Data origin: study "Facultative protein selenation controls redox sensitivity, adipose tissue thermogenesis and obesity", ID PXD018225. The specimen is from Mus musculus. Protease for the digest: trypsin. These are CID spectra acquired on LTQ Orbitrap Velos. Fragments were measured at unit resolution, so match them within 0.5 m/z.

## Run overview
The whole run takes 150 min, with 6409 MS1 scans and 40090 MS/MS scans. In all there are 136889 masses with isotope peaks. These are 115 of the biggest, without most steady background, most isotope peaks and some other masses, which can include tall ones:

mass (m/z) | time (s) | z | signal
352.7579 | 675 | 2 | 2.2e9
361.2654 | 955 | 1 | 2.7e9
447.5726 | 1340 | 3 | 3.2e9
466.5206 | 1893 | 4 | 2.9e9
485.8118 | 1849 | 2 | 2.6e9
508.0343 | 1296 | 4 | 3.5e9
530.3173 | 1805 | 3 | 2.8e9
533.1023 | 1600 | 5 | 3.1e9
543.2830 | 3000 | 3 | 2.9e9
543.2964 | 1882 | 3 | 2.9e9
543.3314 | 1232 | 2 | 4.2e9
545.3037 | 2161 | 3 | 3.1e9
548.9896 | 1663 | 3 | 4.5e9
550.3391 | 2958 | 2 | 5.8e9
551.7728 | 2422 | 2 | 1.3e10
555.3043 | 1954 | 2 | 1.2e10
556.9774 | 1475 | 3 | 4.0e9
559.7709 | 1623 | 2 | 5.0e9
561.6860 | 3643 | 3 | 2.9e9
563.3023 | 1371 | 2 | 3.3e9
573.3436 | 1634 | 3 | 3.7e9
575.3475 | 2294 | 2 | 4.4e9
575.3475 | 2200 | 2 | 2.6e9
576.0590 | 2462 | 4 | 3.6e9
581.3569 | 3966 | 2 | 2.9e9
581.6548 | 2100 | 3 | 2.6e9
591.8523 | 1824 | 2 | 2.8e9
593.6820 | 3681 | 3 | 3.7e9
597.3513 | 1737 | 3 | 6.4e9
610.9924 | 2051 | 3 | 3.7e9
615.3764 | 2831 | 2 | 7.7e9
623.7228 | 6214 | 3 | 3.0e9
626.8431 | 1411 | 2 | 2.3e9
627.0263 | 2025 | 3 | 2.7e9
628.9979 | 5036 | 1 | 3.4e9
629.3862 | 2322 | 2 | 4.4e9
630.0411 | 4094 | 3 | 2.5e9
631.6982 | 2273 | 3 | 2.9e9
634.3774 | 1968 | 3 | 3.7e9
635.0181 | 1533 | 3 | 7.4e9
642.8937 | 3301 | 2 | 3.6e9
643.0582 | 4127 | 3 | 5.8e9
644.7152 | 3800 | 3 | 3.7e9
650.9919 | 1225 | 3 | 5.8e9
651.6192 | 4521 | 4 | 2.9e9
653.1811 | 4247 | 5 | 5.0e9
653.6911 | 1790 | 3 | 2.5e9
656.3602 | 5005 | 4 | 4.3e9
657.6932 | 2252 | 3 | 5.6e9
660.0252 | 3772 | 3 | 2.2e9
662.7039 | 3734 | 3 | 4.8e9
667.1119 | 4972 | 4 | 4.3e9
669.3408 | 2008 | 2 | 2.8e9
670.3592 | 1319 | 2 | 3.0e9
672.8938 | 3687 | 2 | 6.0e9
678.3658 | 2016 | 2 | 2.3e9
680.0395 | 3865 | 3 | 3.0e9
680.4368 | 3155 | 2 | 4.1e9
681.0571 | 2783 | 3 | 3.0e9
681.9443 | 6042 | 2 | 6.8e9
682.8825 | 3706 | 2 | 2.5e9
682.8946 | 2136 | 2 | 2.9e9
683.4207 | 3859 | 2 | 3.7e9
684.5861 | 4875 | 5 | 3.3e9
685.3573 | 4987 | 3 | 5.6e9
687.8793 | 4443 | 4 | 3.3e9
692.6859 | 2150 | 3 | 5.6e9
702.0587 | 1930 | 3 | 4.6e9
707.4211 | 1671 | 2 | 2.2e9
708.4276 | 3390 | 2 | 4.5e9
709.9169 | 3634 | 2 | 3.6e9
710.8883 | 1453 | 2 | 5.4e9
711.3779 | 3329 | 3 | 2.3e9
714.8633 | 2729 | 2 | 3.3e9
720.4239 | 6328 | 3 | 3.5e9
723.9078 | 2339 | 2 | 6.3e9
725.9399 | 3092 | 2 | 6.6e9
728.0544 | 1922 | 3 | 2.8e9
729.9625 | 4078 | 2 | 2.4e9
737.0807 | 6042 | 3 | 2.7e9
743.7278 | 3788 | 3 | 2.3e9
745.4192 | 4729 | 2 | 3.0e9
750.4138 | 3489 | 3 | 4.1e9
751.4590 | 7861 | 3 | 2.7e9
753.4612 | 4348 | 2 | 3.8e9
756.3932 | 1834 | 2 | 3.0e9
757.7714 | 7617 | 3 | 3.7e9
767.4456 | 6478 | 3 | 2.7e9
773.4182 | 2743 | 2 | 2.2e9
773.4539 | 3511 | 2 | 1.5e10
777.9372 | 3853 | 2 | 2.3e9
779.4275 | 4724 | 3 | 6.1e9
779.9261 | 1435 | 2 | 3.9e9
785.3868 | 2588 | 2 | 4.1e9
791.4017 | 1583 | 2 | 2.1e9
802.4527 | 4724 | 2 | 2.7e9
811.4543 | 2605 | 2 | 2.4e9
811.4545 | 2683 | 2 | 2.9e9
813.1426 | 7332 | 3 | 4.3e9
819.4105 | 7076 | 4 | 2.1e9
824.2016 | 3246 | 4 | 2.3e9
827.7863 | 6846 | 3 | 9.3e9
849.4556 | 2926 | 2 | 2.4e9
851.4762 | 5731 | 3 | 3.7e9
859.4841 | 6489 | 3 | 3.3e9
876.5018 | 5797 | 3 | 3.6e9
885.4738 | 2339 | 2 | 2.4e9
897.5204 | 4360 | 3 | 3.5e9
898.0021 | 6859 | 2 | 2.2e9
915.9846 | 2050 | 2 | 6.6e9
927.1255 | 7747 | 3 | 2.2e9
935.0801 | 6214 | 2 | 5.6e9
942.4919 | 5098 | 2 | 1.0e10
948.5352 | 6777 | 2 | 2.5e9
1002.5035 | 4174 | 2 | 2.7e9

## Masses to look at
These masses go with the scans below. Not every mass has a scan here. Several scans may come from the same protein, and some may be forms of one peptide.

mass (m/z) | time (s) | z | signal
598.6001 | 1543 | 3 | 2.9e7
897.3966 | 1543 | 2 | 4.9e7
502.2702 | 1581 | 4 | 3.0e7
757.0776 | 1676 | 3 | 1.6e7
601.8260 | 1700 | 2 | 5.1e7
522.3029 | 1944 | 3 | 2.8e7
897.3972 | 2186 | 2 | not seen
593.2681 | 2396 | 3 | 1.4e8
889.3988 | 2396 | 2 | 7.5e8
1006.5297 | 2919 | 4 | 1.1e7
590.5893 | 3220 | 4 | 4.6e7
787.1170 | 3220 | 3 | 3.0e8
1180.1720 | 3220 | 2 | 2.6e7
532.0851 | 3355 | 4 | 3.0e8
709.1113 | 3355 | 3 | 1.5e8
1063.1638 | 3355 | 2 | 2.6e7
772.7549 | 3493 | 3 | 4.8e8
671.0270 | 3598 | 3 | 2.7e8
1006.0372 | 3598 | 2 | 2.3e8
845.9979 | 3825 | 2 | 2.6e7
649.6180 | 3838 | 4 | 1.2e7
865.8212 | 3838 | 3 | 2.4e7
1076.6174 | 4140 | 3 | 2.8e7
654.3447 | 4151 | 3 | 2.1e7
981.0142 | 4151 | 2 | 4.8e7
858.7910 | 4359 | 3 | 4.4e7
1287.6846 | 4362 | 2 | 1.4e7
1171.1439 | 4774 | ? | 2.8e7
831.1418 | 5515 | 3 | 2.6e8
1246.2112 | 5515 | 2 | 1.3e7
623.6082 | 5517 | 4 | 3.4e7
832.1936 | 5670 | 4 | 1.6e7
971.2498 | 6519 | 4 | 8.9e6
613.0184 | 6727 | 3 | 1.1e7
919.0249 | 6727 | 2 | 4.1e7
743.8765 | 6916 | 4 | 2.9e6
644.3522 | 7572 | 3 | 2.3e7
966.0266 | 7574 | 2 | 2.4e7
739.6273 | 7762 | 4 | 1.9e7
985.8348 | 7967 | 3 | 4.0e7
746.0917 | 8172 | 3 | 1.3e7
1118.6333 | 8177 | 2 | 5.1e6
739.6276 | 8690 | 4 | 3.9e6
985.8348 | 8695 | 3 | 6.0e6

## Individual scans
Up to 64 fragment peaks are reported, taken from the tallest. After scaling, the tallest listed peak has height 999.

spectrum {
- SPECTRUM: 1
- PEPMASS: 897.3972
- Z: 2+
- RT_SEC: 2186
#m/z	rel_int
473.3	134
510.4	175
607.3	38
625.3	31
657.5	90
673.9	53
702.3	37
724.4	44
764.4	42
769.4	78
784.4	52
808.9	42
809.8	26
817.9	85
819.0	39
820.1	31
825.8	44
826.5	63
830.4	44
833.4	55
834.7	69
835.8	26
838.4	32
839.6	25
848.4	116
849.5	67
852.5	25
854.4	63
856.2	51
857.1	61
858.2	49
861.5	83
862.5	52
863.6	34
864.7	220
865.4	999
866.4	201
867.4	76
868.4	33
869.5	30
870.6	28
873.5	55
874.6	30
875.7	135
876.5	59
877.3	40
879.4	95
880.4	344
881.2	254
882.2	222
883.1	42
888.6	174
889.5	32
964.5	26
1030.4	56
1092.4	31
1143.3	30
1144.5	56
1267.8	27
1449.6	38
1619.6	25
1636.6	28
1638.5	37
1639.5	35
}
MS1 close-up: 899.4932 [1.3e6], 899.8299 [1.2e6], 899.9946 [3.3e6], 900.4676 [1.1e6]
Call: [TMT6plex]-DC[Nethylmaleimide]EQAENWM[Oxidation]AAR
Certainty: 90%
From: Spectrin alpha chain, non-erythrocytic 1 (Sptan1, P16546)
Fragment matches: 888.6 [precursor-H2O(2+)], 1144.5 [b_7], 1030.4 [b_6], 873.5 [a_5], 830.4 [b_4], 764.4 [y_6], 702.3 [b_3], 1092.4 [y_9], 964.5 [y_8], 1619.6 [b_11]

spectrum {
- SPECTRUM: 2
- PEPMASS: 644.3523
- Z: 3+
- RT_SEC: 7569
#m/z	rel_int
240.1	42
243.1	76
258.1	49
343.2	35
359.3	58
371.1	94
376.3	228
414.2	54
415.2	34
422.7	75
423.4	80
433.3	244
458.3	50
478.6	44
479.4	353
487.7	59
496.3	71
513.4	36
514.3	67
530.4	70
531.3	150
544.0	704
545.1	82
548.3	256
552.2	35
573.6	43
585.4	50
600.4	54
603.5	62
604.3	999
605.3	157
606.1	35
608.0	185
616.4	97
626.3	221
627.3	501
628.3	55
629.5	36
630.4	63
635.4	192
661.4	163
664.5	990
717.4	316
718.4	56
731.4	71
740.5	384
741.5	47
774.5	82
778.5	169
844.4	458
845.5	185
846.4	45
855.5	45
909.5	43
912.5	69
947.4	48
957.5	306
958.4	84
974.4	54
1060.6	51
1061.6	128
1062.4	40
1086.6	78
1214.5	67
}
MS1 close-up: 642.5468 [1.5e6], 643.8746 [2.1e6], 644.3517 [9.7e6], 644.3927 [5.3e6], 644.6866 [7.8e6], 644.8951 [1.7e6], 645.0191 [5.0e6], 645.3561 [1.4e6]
Call: [TMT6plex]-EADWILEQLC[Nethylmaleimide]K[TMT6plex]
Certainty: 99%
From: Alpha-ketoglutarate-dependent dioxygenase alkB homolog 3 (Alkbh3, Q8K1E6)
Fragment matches: 604.3 [y_2], 664.5 [b_9(2+)], 544.0 [b_7(2+)], 844.4 [b_5], 479.4 [b_6(2+)], 717.4 [y_3], 957.5 [b_6], 376.3 [y_1], 608.0 [b_8(2+)], 845.5 [y_4], 605.3 [y_2+i], 958.4 [b_6+i], 1086.6 [b_7], 422.7 [b_5(2+)], 731.4 [b_4], 1214.5 [b_8], 487.7 [y_5(2+)], 718.4 [y_3+i], 974.4 [y_5], 846.4 [y_4+i]

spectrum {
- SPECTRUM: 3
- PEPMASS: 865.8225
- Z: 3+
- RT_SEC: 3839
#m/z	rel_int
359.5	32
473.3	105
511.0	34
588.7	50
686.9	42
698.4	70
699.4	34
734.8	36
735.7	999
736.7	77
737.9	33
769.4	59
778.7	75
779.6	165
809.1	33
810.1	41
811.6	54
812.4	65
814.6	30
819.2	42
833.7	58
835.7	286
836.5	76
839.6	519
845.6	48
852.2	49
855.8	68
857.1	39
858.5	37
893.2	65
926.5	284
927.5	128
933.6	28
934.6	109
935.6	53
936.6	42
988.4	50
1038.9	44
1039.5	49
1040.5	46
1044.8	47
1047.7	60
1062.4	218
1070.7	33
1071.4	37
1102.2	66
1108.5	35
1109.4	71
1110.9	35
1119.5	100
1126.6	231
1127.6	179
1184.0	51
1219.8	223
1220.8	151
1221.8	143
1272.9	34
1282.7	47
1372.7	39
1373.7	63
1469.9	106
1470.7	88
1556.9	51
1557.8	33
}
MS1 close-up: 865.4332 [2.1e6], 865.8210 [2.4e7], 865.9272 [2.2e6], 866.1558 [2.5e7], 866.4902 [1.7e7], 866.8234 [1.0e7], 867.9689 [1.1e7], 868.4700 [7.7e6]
Call: [TMT6plex]-ENPQLDISPPC[Nethylmaleimide]LGGSK[TMT6plex]K[TMT6plex]
Certainty: 99%
From: BolA-like protein 1 (Bola1, Q9D8S9)
Fragment matches: 735.7 [y_9(2+)], 835.7 [y_11(2+)], 926.5 [b_6], 1126.6 [b_8], 1062.4 [y_15(2+)], 1127.6 [b_8+i], 927.5 [b_6+i], 934.6 [y_5], 1469.9 [y_9], 473.3 [b_2], 1119.5 [y_16(2+)], 1470.7 [y_9+i], 698.4 [b_4], 893.2 [y_12(2+)], 1047.7 [y_6], 811.6 [b_5], 935.6 [y_5+i], 1556.9 [y_10], 1039.5 [b_7], 686.9 [y_8(2+)], 699.4 [b_4+i], 1557.8 [y_10+i]

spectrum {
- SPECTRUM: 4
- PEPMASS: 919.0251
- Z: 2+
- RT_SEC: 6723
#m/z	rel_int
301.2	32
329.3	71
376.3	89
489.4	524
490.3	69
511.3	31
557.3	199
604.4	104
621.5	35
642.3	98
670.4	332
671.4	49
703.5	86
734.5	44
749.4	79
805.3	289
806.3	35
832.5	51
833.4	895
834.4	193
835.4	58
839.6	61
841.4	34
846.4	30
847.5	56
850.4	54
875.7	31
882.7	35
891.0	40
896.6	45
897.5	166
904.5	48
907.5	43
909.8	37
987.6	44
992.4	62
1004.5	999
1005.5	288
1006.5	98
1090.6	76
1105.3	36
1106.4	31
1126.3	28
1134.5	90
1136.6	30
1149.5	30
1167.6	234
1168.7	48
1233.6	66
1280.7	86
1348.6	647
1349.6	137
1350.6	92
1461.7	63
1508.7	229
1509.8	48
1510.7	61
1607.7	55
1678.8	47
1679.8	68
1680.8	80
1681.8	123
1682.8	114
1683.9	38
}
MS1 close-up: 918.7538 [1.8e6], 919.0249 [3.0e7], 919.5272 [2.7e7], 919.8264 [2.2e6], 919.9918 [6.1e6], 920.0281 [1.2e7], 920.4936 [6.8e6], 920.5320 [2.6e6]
Call: [TMT6plex]-VC[Nethylmaleimide]LYPGFVDLK[TMT6plex]
Certainty: 99%
From: Alpha-ketoglutarate-dependent dioxygenase alkB homolog 3 (Alkbh3, Q8K1E6)
Fragment matches: 1004.5 [y_7], 833.4 [b_4], 1348.6 [b_9], 489.4 [y_2], 670.4 [b_3], 805.3 [a_4], 1005.5 [y_7+i], 1167.6 [y_8], 1508.7 [y_10], 557.3 [b_2], 834.4 [b_4+i], 1349.6 [b_9+i], 604.4 [y_3], 642.3 [a_3], 1134.5 [b_7], 376.3 [y_1], 1280.7 [y_9], 703.5 [y_4], 329.3 [b_1], 490.3 [y_2+i], 1233.6 [b_8], 1461.7 [b_10], 850.4 [y_5], 832.5 [y_5-H2O], 671.4 [b_3+i], 1509.8 [y_10+i], 1168.7 [y_8+i], 907.5 [y_6], 301.2 [a_1]

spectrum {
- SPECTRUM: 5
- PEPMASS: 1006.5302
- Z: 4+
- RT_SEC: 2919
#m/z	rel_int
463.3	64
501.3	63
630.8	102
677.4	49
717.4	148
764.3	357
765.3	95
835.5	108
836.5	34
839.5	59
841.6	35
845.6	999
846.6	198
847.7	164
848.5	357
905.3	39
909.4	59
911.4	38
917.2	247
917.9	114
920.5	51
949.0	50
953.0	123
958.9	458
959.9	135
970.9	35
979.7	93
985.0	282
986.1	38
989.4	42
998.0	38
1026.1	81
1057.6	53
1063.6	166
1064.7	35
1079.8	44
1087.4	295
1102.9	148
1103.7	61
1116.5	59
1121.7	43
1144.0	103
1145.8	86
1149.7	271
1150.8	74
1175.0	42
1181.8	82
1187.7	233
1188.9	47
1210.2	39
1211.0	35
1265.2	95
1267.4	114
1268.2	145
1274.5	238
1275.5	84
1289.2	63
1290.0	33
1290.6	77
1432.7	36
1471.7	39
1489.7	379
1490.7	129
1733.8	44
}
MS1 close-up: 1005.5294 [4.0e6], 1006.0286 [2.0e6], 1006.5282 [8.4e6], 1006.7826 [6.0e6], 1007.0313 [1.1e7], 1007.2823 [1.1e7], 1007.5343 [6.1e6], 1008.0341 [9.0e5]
Call: [TMT6plex]-VGDTDGTGNLDGK[TMT6plex]K[TMT6plex]EDEDPQDGGSLASTLSK[TMT6plex]
Certainty: 99%
From: G patch domain-containing protein 8 (Gpatch8, A2A6A1)
Fragment matches: 845.6 [b_18(3+)], 958.9 [b_21(3+)], 1489.7 [y_13], 764.3 [b_16(3+) or y_5], 1087.4 [b_26(3+)], 1149.7 [y_10], 917.2 [y_20(3+)], 1274.5 [b_11], 1187.7 [b_29(3+)], 1063.6 [b_25(3+)], 717.4 [b_5], 1102.9 [y_26(3+)], 1490.7 [y_13+i], 1267.4 [b_18(2+)], 835.5 [y_6], 1145.8 [b_16(2+)], 1275.5 [b_11+i], 1026.1 [b_24(3+)], 1150.8 [y_10+i], 463.3 [y_2], 501.3 [b_3], 677.4 [y_4], 1733.8 [y_15], 989.4 [y_17(2+)], 1210.2 [b_17(2+)], 1471.7 [y_13-H2O], 1432.7 [y_21(2+)], 836.5 [y_6+i]

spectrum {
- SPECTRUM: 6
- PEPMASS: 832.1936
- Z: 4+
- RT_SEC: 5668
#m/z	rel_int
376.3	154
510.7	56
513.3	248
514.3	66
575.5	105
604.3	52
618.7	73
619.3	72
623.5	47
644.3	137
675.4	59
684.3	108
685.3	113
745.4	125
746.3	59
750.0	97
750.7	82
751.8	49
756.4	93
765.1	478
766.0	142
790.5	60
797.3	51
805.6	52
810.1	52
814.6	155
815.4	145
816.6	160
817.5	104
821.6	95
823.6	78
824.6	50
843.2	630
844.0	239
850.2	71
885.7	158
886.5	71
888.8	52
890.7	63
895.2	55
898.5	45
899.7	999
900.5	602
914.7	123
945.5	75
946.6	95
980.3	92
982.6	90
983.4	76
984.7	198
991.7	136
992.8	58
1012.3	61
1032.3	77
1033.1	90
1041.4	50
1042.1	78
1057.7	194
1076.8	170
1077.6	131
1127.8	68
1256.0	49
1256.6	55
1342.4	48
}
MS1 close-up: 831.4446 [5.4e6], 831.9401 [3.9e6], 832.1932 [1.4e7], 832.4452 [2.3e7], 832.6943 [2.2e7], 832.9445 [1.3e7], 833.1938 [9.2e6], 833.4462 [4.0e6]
Call: [TMT6plex]-FK[TMT6plex]QWTSMMEGLPSVATQEATMHK[TMT6plex]
Certainty: 99%
From: Trinucleotide repeat-containing gene 6B protein (Tnrc6b, Q8BKI2)
Fragment matches: 899.7 [b_11(2+)], 843.2 [b_10(2+)], 765.1 [y_12(2+)], 513.3 [y_2], 1076.8 [b_15(2+)], 816.6 [y_5], 814.6 [b_9(2+)], 376.3 [y_1], 644.3 [y_3], 991.7 [b_13(2+)], 745.4 [y_4], 914.7 [y_15(2+)], 684.3 [b_7(2+)], 575.5 [b_5(2+)], 817.5 [y_5+i], 750.0 [b_8(2+)], 821.6 [y_13(2+)], 980.3 [y_16(2+)], 982.6 [b_13-H2O(2+)], 945.5 [y_6], 850.2 [y_14(2+)], 514.3 [y_2+i], 746.3 [y_4+i], 623.5 [y_9(2+)]

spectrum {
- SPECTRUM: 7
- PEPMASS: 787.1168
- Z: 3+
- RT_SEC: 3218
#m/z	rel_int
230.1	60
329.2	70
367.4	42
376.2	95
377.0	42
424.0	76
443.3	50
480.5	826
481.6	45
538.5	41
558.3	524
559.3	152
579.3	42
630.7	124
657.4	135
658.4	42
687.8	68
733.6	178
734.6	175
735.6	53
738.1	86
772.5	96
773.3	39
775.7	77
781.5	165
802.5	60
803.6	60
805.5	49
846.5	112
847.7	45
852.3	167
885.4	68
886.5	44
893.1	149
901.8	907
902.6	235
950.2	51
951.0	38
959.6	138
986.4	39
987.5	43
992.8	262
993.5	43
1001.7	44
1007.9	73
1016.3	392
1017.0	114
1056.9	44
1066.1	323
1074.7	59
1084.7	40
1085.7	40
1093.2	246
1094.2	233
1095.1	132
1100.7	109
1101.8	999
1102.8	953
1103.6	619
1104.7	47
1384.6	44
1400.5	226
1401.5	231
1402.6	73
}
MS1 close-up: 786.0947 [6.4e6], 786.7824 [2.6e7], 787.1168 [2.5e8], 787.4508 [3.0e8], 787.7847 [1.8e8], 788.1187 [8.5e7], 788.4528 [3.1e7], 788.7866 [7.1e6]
Call: [TMT6plex]-VNDVC[Nethylmaleimide]TNGQDLIK[TMT6plex]K[TMT6plex]
Certainty: 99%
From: Spectrin alpha chain, non-erythrocytic 1 (Sptan1, P16546)
Fragment matches: 901.8 [y_11(2+)], 480.5 [y_4(2+)], 558.3 [b_3], 1016.3 [y_13(2+)], 992.8 [b_13(2+)], 1401.5 [b_10+i], 1400.5 [b_10], 733.6 [y_2], 852.3 [y_10(2+)], 781.5 [precursor-H2O(3+)], 559.3 [b_3+i], 959.6 [y_4], 657.4 [b_4], 630.7 [y_7(2+)], 846.5 [y_3], 1100.7 [b_7], 376.2 [y_1], 738.1 [y_9(2+)], 424.0 [y_3(2+)], 329.2 [b_1], 885.4 [b_5], 1074.7 [y_5], 950.2 [y_12-H2O(2+)], 443.3 [b_2], 847.7 [y_3+i], 886.5 [b_5+i], 1056.9 [y_5-H2O], 658.4 [b_4+i], 367.4 [y_2(2+)], 579.3 [b_8(2+)], 986.4 [b_6]

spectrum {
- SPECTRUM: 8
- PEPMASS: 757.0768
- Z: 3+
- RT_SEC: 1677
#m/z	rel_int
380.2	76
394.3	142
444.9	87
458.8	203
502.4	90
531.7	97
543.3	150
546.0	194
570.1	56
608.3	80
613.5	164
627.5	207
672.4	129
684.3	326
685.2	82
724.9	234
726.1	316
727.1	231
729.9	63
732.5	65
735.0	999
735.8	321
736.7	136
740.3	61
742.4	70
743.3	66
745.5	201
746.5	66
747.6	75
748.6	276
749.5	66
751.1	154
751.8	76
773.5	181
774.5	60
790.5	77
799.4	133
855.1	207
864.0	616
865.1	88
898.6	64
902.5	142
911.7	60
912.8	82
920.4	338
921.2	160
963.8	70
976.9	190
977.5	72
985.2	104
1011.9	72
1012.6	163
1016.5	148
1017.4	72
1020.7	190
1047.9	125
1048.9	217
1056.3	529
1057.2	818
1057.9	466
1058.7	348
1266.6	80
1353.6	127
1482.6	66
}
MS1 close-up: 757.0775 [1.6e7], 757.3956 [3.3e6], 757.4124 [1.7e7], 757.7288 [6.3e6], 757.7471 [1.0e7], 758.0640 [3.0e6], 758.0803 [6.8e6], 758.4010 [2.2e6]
Call: [TMT6plex]-AK[TMT6plex]EESSYNETELLAAR
Certainty: 99%
From: Replication factor C subunit 1 (Rfc1, P35601)
Fragment matches: 864.0 [b_11(2+)], 920.4 [b_12(2+)], 684.3 [b_8(2+)], 855.1 [b_11-H2O(2+)], 627.5 [b_7(2+)], 458.8 [b_4(2+)], 546.0 [b_6(2+)], 976.9 [b_13(2+)], 773.5 [y_7], 1012.6 [b_14(2+)], 751.1 [precursor-H2O(3+)], 543.3 [y_5], 1016.5 [y_9], 394.3 [b_3(2+)], 902.5 [y_8], 799.4 [b_10(2+)], 672.4 [y_6], 1353.6 [y_12], 1047.9 [b_15(2+)], 985.2 [y_15(2+)], 502.4 [b_5(2+)], 1266.6 [y_11], 790.5 [b_10-H2O(2+)], 1017.4 [y_9+i], 1482.6 [y_13], 898.6 [b_4-H2O], 911.7 [b_12-H2O(2+)], 774.5 [y_7+i]

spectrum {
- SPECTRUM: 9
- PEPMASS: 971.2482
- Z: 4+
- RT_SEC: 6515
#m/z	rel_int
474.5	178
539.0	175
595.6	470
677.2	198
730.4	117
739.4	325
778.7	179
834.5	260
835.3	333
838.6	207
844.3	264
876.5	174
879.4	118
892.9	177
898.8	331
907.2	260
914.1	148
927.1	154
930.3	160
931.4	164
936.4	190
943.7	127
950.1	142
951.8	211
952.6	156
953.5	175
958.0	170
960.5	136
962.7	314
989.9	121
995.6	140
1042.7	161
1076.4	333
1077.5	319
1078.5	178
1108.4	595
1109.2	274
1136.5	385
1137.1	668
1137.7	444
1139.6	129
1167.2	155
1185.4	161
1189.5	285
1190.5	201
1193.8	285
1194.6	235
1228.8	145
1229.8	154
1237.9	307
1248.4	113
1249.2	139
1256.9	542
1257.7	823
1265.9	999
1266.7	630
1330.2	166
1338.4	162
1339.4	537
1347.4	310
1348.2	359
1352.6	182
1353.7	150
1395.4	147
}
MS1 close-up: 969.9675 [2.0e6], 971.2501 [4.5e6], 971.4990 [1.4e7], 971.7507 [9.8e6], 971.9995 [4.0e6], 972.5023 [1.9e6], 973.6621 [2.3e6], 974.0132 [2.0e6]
Call: [TMT6plex]-VPMN[Deamidated]GFAELYGSNGPQSFTVEQWGTPDK[TMT6plex]LPR
Certainty: 75%
Runners-up: other [25%]
From: E3 ubiquitin-protein ligase NEDD4 (Nedd4, P46935), if the peptide is right
Fragment matches: 1265.9 [y_21(2+)], 1137.1 [y_18(2+)], 1108.4 [y_17(2+)], 1076.4 [b_8], 898.8 [y_22(3+)], 739.4 [y_17(3+)], 1347.4 [y_22(2+)], 1193.8 [y_19(2+)], 1189.5 [b_9], 844.3 [y_21(3+)], 1190.5 [b_9+i], 1352.6 [b_10], 778.7 [y_11(2+)], 876.5 [b_6], 1353.7 [b_10+i], 995.6 [y_15(2+)]

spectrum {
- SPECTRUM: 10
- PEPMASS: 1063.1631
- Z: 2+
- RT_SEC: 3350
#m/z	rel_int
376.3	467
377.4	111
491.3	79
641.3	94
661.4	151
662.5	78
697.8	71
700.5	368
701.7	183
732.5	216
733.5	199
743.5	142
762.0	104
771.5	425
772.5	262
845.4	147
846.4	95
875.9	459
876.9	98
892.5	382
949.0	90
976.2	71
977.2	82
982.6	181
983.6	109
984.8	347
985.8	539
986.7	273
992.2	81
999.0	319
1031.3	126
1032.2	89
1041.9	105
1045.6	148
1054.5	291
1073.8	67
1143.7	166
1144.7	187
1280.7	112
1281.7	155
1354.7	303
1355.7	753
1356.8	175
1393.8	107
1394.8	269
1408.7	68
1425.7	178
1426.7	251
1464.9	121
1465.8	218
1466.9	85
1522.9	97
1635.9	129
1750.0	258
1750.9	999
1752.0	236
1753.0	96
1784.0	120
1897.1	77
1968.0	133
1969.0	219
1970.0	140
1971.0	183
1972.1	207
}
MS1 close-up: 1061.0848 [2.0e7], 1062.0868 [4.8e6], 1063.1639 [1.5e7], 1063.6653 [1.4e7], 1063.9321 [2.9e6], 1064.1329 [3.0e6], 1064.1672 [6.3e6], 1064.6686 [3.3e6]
Call: [TMT6plex]-IK[TMT6plex]APGFAHLAGLDK[TMT6plex]
Certainty: 99%
From: NADH dehydrogenase [ubiquinone] iron-sulfur protein 2, mitochondrial (Ndufs2, Q91WD5)
Fragment matches: 376.3 [y_1], 875.9 [b_13(2+)], 771.5 [b_3], 892.5 [y_13(2+)], 700.5 [b_2], 1354.7 [y_11], 772.5 [b_3+i], 1750.0 [b_13], 732.5 [y_5], 701.7 [b_2+i], 982.6 [y_7], 1425.7 [y_12], 1143.7 [b_7], 661.4 [y_4], 845.4 [y_6], 743.5 [a_3], 1464.9 [b_10], 1280.7 [b_8], 377.4 [y_1+i], 983.6 [y_7+i], 1393.8 [b_9], 846.4 [y_6+i], 491.3 [y_2], 662.5 [y_4+i], 697.8 [b_9(2+)], 1408.7 [y_12-NH3]

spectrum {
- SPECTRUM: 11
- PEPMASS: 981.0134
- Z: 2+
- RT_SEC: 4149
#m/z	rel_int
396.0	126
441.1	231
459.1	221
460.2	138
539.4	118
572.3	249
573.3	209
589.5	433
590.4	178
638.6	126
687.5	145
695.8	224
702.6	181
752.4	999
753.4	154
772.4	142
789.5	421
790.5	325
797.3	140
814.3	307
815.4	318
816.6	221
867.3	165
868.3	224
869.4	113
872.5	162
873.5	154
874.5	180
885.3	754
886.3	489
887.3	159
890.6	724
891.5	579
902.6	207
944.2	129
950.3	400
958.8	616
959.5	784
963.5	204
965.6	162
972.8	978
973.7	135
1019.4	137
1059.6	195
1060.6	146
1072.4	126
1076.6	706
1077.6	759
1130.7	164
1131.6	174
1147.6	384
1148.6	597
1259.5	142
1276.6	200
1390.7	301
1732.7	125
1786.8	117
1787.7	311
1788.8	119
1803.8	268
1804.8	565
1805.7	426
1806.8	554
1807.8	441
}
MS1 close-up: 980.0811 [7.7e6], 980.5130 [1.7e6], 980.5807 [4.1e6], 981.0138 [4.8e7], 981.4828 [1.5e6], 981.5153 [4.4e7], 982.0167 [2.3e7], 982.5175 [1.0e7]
Call: C[Nethylmaleimide]TELNQAWTSLGK[TMT6plex]R
Certainty: 99%
From: Spectrin alpha chain, non-erythrocytic 1 (Sptan1, P16546)
Fragment matches: 752.4 [y_11(2+)], 972.8 [precursor-NH3(2+)], 885.3 [b_7], 890.6 [y_6], 1076.6 [y_7], 886.3 [b_7+i], 589.5 [y_3], 789.5 [y_5], 1147.6 [y_8], 814.3 [b_6], 572.3 [b_4 or y_3-NH3], 441.1 [b_3-H2O], 868.3 [b_7-NH3], 459.1 [b_3], 1059.6 [y_7-NH3], 702.6 [y_4], 590.4 [y_3+i], 867.3 [b_7-H2O], 1130.7 [y_8-NH3], 872.5 [y_6-H2O], 1060.6 [y_7-NH3+i], 772.4 [y_5-NH3], 1259.5 [b_10], 797.3 [b_6-NH3], 638.6 [y_9(2+)], 1732.7 [y_13], 1786.8 [b_13], 869.4 [b_7-NH3+i]

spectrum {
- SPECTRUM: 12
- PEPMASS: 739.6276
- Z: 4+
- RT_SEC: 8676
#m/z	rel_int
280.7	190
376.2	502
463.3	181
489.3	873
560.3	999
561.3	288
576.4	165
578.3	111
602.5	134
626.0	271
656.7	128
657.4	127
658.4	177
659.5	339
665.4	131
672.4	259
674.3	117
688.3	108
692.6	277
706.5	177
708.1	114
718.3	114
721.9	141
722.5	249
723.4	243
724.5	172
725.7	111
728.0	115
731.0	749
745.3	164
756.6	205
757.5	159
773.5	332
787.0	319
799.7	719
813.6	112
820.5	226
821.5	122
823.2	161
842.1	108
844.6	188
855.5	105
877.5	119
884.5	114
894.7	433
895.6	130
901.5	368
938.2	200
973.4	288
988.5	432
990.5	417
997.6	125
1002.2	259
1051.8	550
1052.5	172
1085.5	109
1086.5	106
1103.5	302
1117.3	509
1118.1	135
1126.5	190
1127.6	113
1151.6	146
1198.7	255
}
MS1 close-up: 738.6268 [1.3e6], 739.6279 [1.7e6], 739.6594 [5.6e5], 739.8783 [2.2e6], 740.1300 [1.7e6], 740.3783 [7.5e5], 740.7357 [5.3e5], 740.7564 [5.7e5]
Call: [TMT6plex]-QWQPDIEWAEQFSGAVMYPSK[TMT6plex]
Certainty: 99%
From: NADH dehydrogenase [ubiquinone] iron-sulfur protein 2, mitochondrial (Ndufs2, Q91WD5)
Fragment matches: 560.3 [y_3], 1051.8 [b_16(2+)], 1117.3 [b_17(2+)], 376.2 [y_1], 894.7 [b_12(2+)], 787.0 [y_12(2+)], 561.3 [y_3+i], 1002.2 [b_15(2+)], 672.4 [b_3], 1198.7 [b_18(2+)], 722.5 [y_11(2+)], 938.2 [b_13(2+)], 1126.5 [b_7], 280.7 [y_3(2+)], 463.3 [y_2], 658.4 [y_10(2+)], 706.5 [y_4-NH3], 1151.6 [y_9-NH3], 997.6 [b_6], 884.5 [b_5], 1127.6 [b_7+i]

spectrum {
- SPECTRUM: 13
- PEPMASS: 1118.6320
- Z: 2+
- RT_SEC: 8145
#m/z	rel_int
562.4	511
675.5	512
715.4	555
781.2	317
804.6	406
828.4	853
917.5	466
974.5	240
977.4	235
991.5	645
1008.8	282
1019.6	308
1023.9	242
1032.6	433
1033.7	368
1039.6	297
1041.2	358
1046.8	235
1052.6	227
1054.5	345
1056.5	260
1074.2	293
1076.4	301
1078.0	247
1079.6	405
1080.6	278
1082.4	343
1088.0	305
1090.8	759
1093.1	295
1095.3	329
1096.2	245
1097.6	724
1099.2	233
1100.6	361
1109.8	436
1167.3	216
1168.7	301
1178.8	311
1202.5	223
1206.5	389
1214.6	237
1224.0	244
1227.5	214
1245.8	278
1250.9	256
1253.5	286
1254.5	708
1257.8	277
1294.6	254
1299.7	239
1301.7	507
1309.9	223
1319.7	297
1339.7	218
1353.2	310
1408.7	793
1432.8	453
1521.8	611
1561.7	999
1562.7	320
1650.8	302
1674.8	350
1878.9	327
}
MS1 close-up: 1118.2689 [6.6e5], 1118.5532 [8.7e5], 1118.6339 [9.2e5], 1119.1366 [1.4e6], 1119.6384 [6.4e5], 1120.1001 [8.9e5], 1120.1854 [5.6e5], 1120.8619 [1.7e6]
Call: [TMT6plex]-QVEELYQSLLELGEK[TMT6plex]
Certainty: 99%
From: Spectrin alpha chain, non-erythrocytic 1 (Sptan1, P16546)
Fragment matches: 1561.7 [b_11], 828.4 [b_5], 1408.7 [y_10], 991.5 [b_6], 1521.8 [y_11], 715.4 [b_4], 675.5 [y_4], 562.4 [y_3], 917.5 [y_6], 1432.8 [b_10], 1109.8 [precursor-H2O(2+)], 804.6 [y_5], 1206.5 [b_8], 1674.8 [b_12], 1878.9 [y_14], 1562.7 [b_11+i], 1650.8 [y_12], 1319.7 [b_9], 1245.8 [y_9], 974.5 [b_6-NH3], 1227.5 [y_9-H2O]

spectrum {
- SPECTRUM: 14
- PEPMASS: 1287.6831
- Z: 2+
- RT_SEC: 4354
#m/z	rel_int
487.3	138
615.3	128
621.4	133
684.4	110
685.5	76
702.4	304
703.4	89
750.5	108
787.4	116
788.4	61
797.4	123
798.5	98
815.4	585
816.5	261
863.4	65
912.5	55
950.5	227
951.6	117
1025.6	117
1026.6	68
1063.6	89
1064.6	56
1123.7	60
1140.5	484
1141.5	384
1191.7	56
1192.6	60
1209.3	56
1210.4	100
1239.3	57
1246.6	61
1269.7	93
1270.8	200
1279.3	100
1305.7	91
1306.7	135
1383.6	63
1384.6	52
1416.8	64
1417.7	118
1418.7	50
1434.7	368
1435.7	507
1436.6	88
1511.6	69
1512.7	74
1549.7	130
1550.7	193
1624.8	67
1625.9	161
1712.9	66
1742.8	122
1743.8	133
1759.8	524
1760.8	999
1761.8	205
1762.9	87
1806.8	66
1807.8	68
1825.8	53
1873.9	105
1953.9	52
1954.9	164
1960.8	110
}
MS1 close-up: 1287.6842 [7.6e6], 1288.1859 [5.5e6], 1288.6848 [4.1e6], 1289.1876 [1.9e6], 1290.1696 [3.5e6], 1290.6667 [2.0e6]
Call: [TMT6plex]-QEQSLPIDENQLSLEMNK[TMT6plex]
Certainty: 99%
From: Neprilysin (Mme, Q61391)
Fragment matches: 815.4 [b_5], 1759.8 [y_13], 1140.5 [b_8], 1141.5 [b_8+i], 1434.7 [y_10], 702.4 [b_4], 816.5 [b_5+i], 950.5 [y_6], 487.3 [b_2], 621.4 [y_3], 1743.8 [y_13-NH3+i], 1549.7 [y_11], 615.3 [b_3], 797.4 [b_5-H2O], 1742.8 [y_13-NH3], 1417.7 [y_10-NH3], 951.6 [y_6+i], 1025.6 [b_7], 787.4 [a_5], 684.4 [b_4-H2O], 750.5 [y_4], 1269.7 [b_9], 1305.7 [y_9], 703.4 [b_4+i], 1063.6 [y_7], 1512.7 [b_11+i], 1511.6 [b_11], 1026.6 [b_7+i], 1624.8 [b_12], 1806.8 [b_14-H2O], 863.4 [y_5], 1416.8 [y_10-H2O], 1383.6 [b_10], 1123.7 [b_8-NH3], 1064.6 [y_7+i], 1191.7 [y_8], 912.5 [b_6], 1384.6 [b_10+i], 1953.9 [b_15], 1418.7 [y_10-NH3+i]

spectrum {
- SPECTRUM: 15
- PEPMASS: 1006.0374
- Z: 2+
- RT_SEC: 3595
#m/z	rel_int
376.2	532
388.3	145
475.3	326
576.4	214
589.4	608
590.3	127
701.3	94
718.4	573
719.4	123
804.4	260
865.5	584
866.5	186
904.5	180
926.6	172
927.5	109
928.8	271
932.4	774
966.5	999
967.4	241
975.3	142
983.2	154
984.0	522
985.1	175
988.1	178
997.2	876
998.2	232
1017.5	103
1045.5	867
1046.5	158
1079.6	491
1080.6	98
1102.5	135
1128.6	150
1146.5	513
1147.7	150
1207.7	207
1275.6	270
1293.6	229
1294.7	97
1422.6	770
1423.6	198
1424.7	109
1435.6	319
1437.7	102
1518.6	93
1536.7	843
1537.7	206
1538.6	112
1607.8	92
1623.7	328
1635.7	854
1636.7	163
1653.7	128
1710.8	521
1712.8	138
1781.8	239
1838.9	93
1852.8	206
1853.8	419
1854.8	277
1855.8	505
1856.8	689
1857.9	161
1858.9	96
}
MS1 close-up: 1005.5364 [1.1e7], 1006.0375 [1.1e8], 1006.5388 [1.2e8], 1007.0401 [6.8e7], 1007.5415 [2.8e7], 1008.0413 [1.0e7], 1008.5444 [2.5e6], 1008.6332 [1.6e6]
Call: [TMT6plex]-ASSTC[Nethylmaleimide]QLTFENVK[TMT6plex]
Certainty: 99%
From: Short/branched chain specific acyl-CoA dehydrogenase, mitochondrial (Acadsb, Q9DBL1)
Fragment matches: 966.5 [y_6], 997.2 [precursor-H2O(2+)], 1045.5 [b_7], 1635.7 [b_12], 1536.7 [y_10], 932.4 [b_6], 1422.6 [b_10], 589.4 [y_3], 865.5 [y_5], 718.4 [y_4], 376.2 [y_1], 1710.8 [y_12], 1146.5 [b_8], 1079.6 [y_7], 1623.7 [y_11], 475.3 [y_2], 1435.6 [y_9], 1275.6 [b_9-H2O], 804.4 [b_5], 967.4 [y_6+i], 1293.6 [b_9], 576.4 [b_4], 1207.7 [y_8], 1537.7 [y_10+i], 1423.6 [b_10+i], 866.5 [y_5+i], 1636.7 [b_12+i], 1046.5 [b_7+i], 1147.7 [b_8+i], 1128.6 [b_8-H2O], 388.3 [b_2], 590.3 [y_3+i], 719.4 [y_4+i], 1017.5 [a_7], 1080.6 [y_7+i], 1294.7 [b_9+i], 701.3 [y_4-NH3], 1518.6 [b_11-H2O]

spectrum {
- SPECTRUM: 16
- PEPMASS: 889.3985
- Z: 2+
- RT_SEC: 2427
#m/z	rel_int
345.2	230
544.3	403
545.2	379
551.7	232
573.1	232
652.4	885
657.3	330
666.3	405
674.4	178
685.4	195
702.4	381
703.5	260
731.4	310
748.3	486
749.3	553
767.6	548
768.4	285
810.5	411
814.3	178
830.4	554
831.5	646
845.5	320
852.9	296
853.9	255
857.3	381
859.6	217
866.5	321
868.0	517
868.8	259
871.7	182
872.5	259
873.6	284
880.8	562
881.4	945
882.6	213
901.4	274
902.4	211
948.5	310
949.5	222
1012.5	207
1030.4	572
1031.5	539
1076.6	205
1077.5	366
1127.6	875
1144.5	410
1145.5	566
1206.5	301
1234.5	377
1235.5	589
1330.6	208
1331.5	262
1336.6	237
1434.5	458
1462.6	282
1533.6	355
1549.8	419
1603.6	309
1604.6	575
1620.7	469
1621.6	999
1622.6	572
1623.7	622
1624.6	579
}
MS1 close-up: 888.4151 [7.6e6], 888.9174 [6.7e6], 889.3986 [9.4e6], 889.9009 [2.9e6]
Compared with scan 1, this peptide measures about 16.00 Da lighter. Recurring here: scan 1's b_3, b_4, b_6 and b_7. Shifted by that mass: scan 1's b_11 to 1603.6, y_6 to 748.3, y_8 to 948.5, y_9 to 1076.6.
Call: [TMT6plex]-DC[Nethylmaleimide]EQAENWMAAR
Certainty: 99%
From: Spectrin alpha chain, non-erythrocytic 1 (Sptan1, P16546)
Fragment matches: 1030.4 [b_6], 830.4 [b_4], 748.3 [y_6], 1144.5 [b_7], 702.4 [b_3], 948.5 [y_8], 1603.6 [b_11], 873.6 [a_5], 901.4 [b_5], 573.1 [b_2], 345.2 [b_1], 949.5 [y_8+i], 1330.6 [b_8], 1012.5 [b_6-H2O], 1076.6 [y_9], 674.4 [a_3]

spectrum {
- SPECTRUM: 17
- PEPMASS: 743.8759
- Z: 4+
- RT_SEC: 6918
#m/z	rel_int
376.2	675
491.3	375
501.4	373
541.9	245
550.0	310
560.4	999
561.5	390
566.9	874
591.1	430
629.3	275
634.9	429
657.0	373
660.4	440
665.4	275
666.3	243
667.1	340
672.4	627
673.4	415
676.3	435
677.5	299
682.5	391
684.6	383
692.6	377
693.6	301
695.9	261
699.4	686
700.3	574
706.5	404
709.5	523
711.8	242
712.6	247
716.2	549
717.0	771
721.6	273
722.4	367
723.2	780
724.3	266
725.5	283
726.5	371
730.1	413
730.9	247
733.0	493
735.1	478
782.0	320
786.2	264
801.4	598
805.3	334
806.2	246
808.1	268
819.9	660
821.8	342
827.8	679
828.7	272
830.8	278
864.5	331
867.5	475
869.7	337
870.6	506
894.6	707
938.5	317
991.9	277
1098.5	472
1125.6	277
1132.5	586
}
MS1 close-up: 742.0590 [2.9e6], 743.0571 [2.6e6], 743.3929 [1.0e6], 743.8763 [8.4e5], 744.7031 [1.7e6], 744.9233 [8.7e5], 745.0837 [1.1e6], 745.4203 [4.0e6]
Call: [TMT6plex]-QWQPDIEWAEQFSGAVM[Oxidation]YPSK[TMT6plex] picked at isotope +1
Certainty: 65%
Runners-up: [TMT6plex]-QWQPDIEWAEQ[Deamidated]FSGAVM[Oxidation]YPSK[TMT6plex] [10%]; other [25%]
The 1 Da shift has two readings: isotope or deamidation.
From: NADH dehydrogenase [ubiquinone] iron-sulfur protein 2, mitochondrial (Ndufs2, Q91WD5), if the peptide is right
Fragment matches, assuming the first: 560.4 [y_3], 723.2 [y_4], 894.6 [b_12(2+)], 376.2 [y_1], 672.4 [b_3], 870.6 [y_5], 561.5 [y_3+i], 830.8 [y_13(2+)], 721.6 [y_11-H2O(2+)], 724.3 [y_4+i]

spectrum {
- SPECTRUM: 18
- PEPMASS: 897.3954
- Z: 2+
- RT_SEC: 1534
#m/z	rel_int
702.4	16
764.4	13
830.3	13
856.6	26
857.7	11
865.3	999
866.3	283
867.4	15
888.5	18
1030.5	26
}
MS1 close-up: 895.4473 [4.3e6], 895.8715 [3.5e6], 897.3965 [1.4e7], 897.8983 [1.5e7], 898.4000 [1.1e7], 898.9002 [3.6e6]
Call: [TMT6plex]-DC[Nethylmaleimide]EQAENWM[Oxidation]AAR
Certainty: 90%
From: Spectrin alpha chain, non-erythrocytic 1 (Sptan1, P16546)
Fragment matches: 1030.5 [b_6]

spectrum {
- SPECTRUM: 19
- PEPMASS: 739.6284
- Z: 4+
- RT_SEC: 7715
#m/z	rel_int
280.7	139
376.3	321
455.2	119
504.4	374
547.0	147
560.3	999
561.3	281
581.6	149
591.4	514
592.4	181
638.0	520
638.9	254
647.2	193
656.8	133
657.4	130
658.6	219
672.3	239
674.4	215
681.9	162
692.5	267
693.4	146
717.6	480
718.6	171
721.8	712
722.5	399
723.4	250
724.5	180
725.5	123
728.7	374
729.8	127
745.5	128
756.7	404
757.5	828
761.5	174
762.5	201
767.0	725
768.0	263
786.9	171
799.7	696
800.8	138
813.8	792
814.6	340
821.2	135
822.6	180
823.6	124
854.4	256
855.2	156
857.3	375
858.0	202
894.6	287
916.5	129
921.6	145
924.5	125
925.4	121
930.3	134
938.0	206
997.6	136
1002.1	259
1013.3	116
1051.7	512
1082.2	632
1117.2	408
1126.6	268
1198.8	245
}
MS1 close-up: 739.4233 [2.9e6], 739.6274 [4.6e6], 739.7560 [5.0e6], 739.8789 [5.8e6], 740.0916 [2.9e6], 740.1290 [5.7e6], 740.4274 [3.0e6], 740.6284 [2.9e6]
Same precursor as scan 12, but 16 min earlier. The peaks in common include that scan's b_17(2+), b_18(2+), y_1, y_3, y_3(2+), y_10(2+), y_11(2+) and y_12(2+).
Call: [TMT6plex]-QWQPDIEWAEQFSGAVMYPSK[TMT6plex]
Certainty: 99%
From: NADH dehydrogenase [ubiquinone] iron-sulfur protein 2, mitochondrial (Ndufs2, Q91WD5)
Fragment matches: 560.3 [y_3], 1051.7 [b_16(2+)], 1117.2 [b_17(2+)], 756.7 [b_10(2+)], 722.5 [y_11(2+)], 376.3 [y_1], 894.6 [b_12(2+)], 561.3 [y_3+i], 1126.6 [b_7], 1002.1 [b_15(2+)], 854.4 [y_5], 1198.8 [b_18(2+)], 672.3 [b_3], 658.6 [y_10(2+)], 938.0 [b_13(2+)], 822.6 [y_13(2+)], 786.9 [y_12(2+)], 855.2 [y_5+i], 280.7 [y_3(2+)], 997.6 [b_6], 821.2 [b_11(2+)]

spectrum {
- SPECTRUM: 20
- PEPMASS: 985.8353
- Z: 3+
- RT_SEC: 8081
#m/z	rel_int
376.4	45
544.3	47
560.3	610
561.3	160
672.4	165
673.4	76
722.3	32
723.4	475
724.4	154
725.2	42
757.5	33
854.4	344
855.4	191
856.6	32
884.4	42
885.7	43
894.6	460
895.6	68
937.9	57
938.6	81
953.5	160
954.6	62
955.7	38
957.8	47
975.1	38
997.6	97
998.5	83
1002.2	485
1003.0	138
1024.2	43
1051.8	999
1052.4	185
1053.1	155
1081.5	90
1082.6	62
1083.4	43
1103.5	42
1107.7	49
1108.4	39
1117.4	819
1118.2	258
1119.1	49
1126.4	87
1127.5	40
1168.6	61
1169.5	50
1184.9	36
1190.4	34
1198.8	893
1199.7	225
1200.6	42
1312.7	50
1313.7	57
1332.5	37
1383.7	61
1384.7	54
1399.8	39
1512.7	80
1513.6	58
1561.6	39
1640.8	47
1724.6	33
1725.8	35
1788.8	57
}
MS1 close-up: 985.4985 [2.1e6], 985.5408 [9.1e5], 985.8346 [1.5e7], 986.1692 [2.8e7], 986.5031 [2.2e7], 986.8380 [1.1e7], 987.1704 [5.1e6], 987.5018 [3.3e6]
Same neutral mass as scan 19, in a different charge state, but 6 min later. The peaks in common include that scan's b_15(2+), b_16(2+), b_17(2+), b_18(2+), y_1, y_3, y_5 and y_11(2+).
Call: [TMT6plex]-QWQPDIEWAEQFSGAVMYPSK[TMT6plex]
Certainty: 99%
From: NADH dehydrogenase [ubiquinone] iron-sulfur protein 2, mitochondrial (Ndufs2, Q91WD5)
Fragment matches: 1051.8 [b_16(2+)], 1198.8 [b_18(2+)], 1117.4 [b_17(2+)], 560.3 [y_3], 1002.2 [b_15(2+)], 723.4 [y_4], 894.6 [b_12(2+)], 854.4 [y_5], 855.4 [y_5+i], 672.4 [b_3], 953.5 [y_6], 561.3 [y_3+i], 724.4 [y_4+i], 997.6 [b_6], 1081.5 [y_8], 1126.4 [b_7], 1512.7 [b_10], 673.4 [b_3+i], 1082.6 [y_8+i], 954.6 [y_6+i], 1168.6 [y_9], 1383.7 [b_9], 1513.6 [b_10+i], 937.9 [b_13(2+)], 1384.7 [b_9+i], 1312.7 [b_8], 1169.5 [y_9+i], 544.3 [b_2], 1640.8 [b_11], 376.4 [y_1], 884.4 [b_5], 1127.5 [b_7+i], 722.3 [y_11(2+)]

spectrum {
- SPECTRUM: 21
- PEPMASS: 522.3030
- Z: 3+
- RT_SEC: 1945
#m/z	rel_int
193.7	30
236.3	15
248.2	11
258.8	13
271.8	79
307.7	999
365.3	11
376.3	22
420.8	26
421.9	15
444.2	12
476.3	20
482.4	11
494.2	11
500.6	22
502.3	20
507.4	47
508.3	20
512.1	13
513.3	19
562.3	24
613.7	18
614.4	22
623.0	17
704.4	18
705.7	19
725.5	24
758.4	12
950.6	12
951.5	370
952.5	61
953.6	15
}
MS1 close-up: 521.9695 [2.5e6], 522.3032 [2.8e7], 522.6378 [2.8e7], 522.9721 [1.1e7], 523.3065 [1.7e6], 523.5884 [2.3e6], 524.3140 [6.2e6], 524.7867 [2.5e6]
Call: [TMT6plex]-RLDPEYWK[TMT6plex]
Certainty: 99%
From: Sphingomyelin synthase-related protein 1 (Samd8, Q9DA37)
Fragment matches: 307.7 [b_3(2+)], 951.5 [y_5], 952.5 [y_5+i], 193.7 [b_1(2+)], 420.8 [b_5(2+)], 725.5 [y_3], 562.3 [y_2], 376.3 [y_1], 614.4 [b_3], 502.3 [b_6(2+)]

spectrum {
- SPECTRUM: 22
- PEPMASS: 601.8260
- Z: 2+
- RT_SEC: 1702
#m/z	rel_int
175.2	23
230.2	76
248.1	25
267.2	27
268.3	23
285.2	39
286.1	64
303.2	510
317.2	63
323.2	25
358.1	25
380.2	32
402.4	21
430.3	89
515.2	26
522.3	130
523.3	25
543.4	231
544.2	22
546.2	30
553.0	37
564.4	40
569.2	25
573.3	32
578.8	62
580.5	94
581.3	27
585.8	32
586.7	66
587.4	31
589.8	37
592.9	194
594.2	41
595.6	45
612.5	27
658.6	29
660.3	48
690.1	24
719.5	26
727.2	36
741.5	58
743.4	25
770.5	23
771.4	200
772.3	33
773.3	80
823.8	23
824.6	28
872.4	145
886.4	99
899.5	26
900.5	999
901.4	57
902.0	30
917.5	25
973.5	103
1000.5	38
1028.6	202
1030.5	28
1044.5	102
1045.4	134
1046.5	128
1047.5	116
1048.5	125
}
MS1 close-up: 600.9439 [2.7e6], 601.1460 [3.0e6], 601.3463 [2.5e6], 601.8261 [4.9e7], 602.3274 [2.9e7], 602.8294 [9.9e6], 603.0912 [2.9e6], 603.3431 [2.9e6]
Call: [TMT6plex]-SLLC[Nethylmaleimide]EQR
Certainty: 99%
From: Vacuolar protein sorting-associated protein 33A (Vps33a, Q9D2N9)
Fragment matches: 900.5 [b_5], 303.2 [y_2], 543.4 [b_3], 1028.6 [b_6], 771.4 [b_4], 592.9 [precursor-H2O(2+)], 872.4 [a_5], 886.4 [y_6], 430.3 [b_2], 773.3 [y_5], 317.2 [b_1], 901.4 [b_5+i], 660.3 [y_4], 285.2 [y_2-H2O], 772.3 [b_4+i], 175.2 [y_1], 544.2 [b_3+i]

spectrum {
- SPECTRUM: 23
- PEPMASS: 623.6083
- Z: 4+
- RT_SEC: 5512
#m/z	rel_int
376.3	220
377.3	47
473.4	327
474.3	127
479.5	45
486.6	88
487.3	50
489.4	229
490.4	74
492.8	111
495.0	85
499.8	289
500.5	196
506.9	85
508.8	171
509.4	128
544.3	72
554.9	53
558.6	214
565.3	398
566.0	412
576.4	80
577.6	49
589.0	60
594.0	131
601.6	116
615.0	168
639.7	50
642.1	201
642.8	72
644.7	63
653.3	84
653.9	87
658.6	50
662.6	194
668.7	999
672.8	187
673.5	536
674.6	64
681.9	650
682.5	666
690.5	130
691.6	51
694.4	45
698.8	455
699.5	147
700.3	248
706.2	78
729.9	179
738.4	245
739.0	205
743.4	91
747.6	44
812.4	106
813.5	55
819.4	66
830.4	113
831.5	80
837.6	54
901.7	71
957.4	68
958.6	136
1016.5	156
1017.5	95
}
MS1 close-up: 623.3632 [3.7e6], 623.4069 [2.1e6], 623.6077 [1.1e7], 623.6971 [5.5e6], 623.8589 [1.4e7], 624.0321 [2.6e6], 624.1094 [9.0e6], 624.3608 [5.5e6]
Call: [TMT6plex]-ADVVESWIGEK[TMT6plex]ENSLK[TMT6plex]
Certainty: 99%
From: Spectrin alpha chain, non-erythrocytic 1 (Sptan1, P16546)
Fragment matches: 681.9 [y_8(2+)], 565.3 [b_8(2+)], 738.4 [y_9(2+)], 489.4 [y_2], 376.3 [y_1], 1016.5 [b_7], 958.6 [b_13(2+)], 594.0 [b_9(2+)], 690.5 [y_4], 830.4 [b_6], 492.8 [y_9(3+)], 812.4 [b_6-H2O], 1017.5 [b_7+i], 743.4 [b_5], 576.4 [y_3], 490.4 [y_2+i], 901.7 [b_12(2+)], 819.4 [y_5], 589.0 [y_6(2+)], 813.5 [b_6-H2O+i], 691.6 [y_4+i], 487.3 [a_3], 658.6 [b_10(2+)], 377.3 [y_1+i]

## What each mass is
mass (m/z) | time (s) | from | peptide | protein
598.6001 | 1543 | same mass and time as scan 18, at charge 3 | [TMT6plex]-DC[Nethylmaleimide]EQAENWM[Oxidation]AAR | Sptan1
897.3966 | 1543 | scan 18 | [TMT6plex]-DC[Nethylmaleimide]EQAENWM[Oxidation]AAR | Sptan1
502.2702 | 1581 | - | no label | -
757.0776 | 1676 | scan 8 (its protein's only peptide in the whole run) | [TMT6plex]-AK[TMT6plex]EESSYNETELLAAR | Rfc1 (rests on one peptide)
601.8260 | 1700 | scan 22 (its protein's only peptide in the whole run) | [TMT6plex]-SLLC[Nethylmaleimide]EQR | Vps33a (rests on one peptide)
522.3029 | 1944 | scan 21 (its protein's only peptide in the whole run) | [TMT6plex]-RLDPEYWK[TMT6plex] | Samd8 (rests on one peptide)
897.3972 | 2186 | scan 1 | [TMT6plex]-DC[Nethylmaleimide]EQAENWM[Oxidation]AAR | Sptan1
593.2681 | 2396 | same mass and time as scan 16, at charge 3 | [TMT6plex]-DC[Nethylmaleimide]EQAENWMAAR | Sptan1
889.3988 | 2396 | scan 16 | [TMT6plex]-DC[Nethylmaleimide]EQAENWMAAR | Sptan1
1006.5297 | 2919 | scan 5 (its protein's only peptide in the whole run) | [TMT6plex]-VGDTDGTGNLDGK[TMT6plex]K[TMT6plex]EDEDPQDGGSLASTLSK[TMT6plex] | Gpatch8 (rests on one peptide)
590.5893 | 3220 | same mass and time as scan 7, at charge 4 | [TMT6plex]-VNDVC[Nethylmaleimide]TNGQDLIK[TMT6plex]K[TMT6plex] | Sptan1
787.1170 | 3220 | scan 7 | [TMT6plex]-VNDVC[Nethylmaleimide]TNGQDLIK[TMT6plex]K[TMT6plex] | Sptan1
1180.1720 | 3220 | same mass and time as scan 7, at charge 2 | [TMT6plex]-VNDVC[Nethylmaleimide]TNGQDLIK[TMT6plex]K[TMT6plex] | Sptan1
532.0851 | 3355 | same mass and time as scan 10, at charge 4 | [TMT6plex]-IK[TMT6plex]APGFAHLAGLDK[TMT6plex] | Ndufs2
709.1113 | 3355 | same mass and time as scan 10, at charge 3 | [TMT6plex]-IK[TMT6plex]APGFAHLAGLDK[TMT6plex] | Ndufs2
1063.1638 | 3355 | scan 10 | [TMT6plex]-IK[TMT6plex]APGFAHLAGLDK[TMT6plex] | Ndufs2
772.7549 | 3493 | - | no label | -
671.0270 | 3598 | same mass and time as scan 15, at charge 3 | [TMT6plex]-ASSTC[Nethylmaleimide]QLTFENVK[TMT6plex] | Acadsb
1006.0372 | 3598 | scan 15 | [TMT6plex]-ASSTC[Nethylmaleimide]QLTFENVK[TMT6plex] | Acadsb
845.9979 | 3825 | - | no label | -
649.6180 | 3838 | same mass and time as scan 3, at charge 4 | [TMT6plex]-ENPQLDISPPC[Nethylmaleimide]LGGSK[TMT6plex]K[TMT6plex] | Bola1
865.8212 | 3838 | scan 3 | [TMT6plex]-ENPQLDISPPC[Nethylmaleimide]LGGSK[TMT6plex]K[TMT6plex] | Bola1
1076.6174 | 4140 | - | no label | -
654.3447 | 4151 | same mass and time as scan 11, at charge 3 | C[Nethylmaleimide]TELNQAWTSLGK[TMT6plex]R | Sptan1
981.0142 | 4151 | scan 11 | C[Nethylmaleimide]TELNQAWTSLGK[TMT6plex]R | Sptan1
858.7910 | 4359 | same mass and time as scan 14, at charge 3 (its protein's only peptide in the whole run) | [TMT6plex]-QEQSLPIDENQLSLEMNK[TMT6plex] | Mme (rests on one peptide)
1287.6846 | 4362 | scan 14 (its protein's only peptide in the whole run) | [TMT6plex]-QEQSLPIDENQLSLEMNK[TMT6plex] | Mme (rests on one peptide)
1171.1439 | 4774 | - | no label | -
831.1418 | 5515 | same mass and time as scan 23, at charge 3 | [TMT6plex]-ADVVESWIGEK[TMT6plex]ENSLK[TMT6plex] | Sptan1
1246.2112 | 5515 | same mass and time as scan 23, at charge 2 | [TMT6plex]-ADVVESWIGEK[TMT6plex]ENSLK[TMT6plex] | Sptan1
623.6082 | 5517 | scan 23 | [TMT6plex]-ADVVESWIGEK[TMT6plex]ENSLK[TMT6plex] | Sptan1
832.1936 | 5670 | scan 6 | [TMT6plex]-FK[TMT6plex]QWTSMMEGLPSVATQEATMHK[TMT6plex] | Tnrc6b
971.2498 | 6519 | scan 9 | [TMT6plex]-VPMN[Deamidated]GFAELYGSNGPQSFTVEQWGTPDK[TMT6plex]LPR (uncertain) | Nedd4, if the peptide is right
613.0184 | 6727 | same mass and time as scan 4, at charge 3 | [TMT6plex]-VC[Nethylmaleimide]LYPGFVDLK[TMT6plex] | Alkbh3
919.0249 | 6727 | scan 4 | [TMT6plex]-VC[Nethylmaleimide]LYPGFVDLK[TMT6plex] | Alkbh3
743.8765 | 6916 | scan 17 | [TMT6plex]-QWQPDIEWAEQFSGAVM[Oxidation]YPSK[TMT6plex] picked at isotope +1 (uncertain) | Ndufs2, if the peptide is right
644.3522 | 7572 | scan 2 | [TMT6plex]-EADWILEQLC[Nethylmaleimide]K[TMT6plex] | Alkbh3
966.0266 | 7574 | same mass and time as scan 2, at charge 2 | [TMT6plex]-EADWILEQLC[Nethylmaleimide]K[TMT6plex] | Alkbh3
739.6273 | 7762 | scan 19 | [TMT6plex]-QWQPDIEWAEQFSGAVMYPSK[TMT6plex] | Ndufs2
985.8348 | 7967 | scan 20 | [TMT6plex]-QWQPDIEWAEQFSGAVMYPSK[TMT6plex] | Ndufs2
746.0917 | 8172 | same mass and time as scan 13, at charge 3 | [TMT6plex]-QVEELYQSLLELGEK[TMT6plex] | Sptan1
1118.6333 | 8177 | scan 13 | [TMT6plex]-QVEELYQSLLELGEK[TMT6plex] | Sptan1
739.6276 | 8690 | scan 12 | [TMT6plex]-QWQPDIEWAEQFSGAVMYPSK[TMT6plex] | Ndufs2
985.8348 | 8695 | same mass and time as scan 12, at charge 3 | [TMT6plex]-QWQPDIEWAEQFSGAVMYPSK[TMT6plex] | Ndufs2

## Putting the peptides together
- Scans 1, 7, 11, 13, 16, 18 and 23: 5 peptides of Spectrin alpha chain, non-erythrocytic 1 (Sptan1, P16546). These scans cover residues 1068-1082, 1314-1327, 1453-1464, 1926-1939 and 1985-2000 of its 2472 residues.
- Scans 2 and 4: 2 peptides of Alpha-ketoglutarate-dependent dioxygenase alkB homolog 3 (Alkbh3, Q8K1E6). These scans cover residues 90-111 of its 286 residues.
- Scans 10, 12, 19 and 20: 2 peptides of NADH dehydrogenase [ubiquinone] iron-sulfur protein 2, mitochondrial (Ndufs2, Q91WD5). These scans cover residues 36-56 and 424-437 of its 463 residues. Scan 17 may belong here too.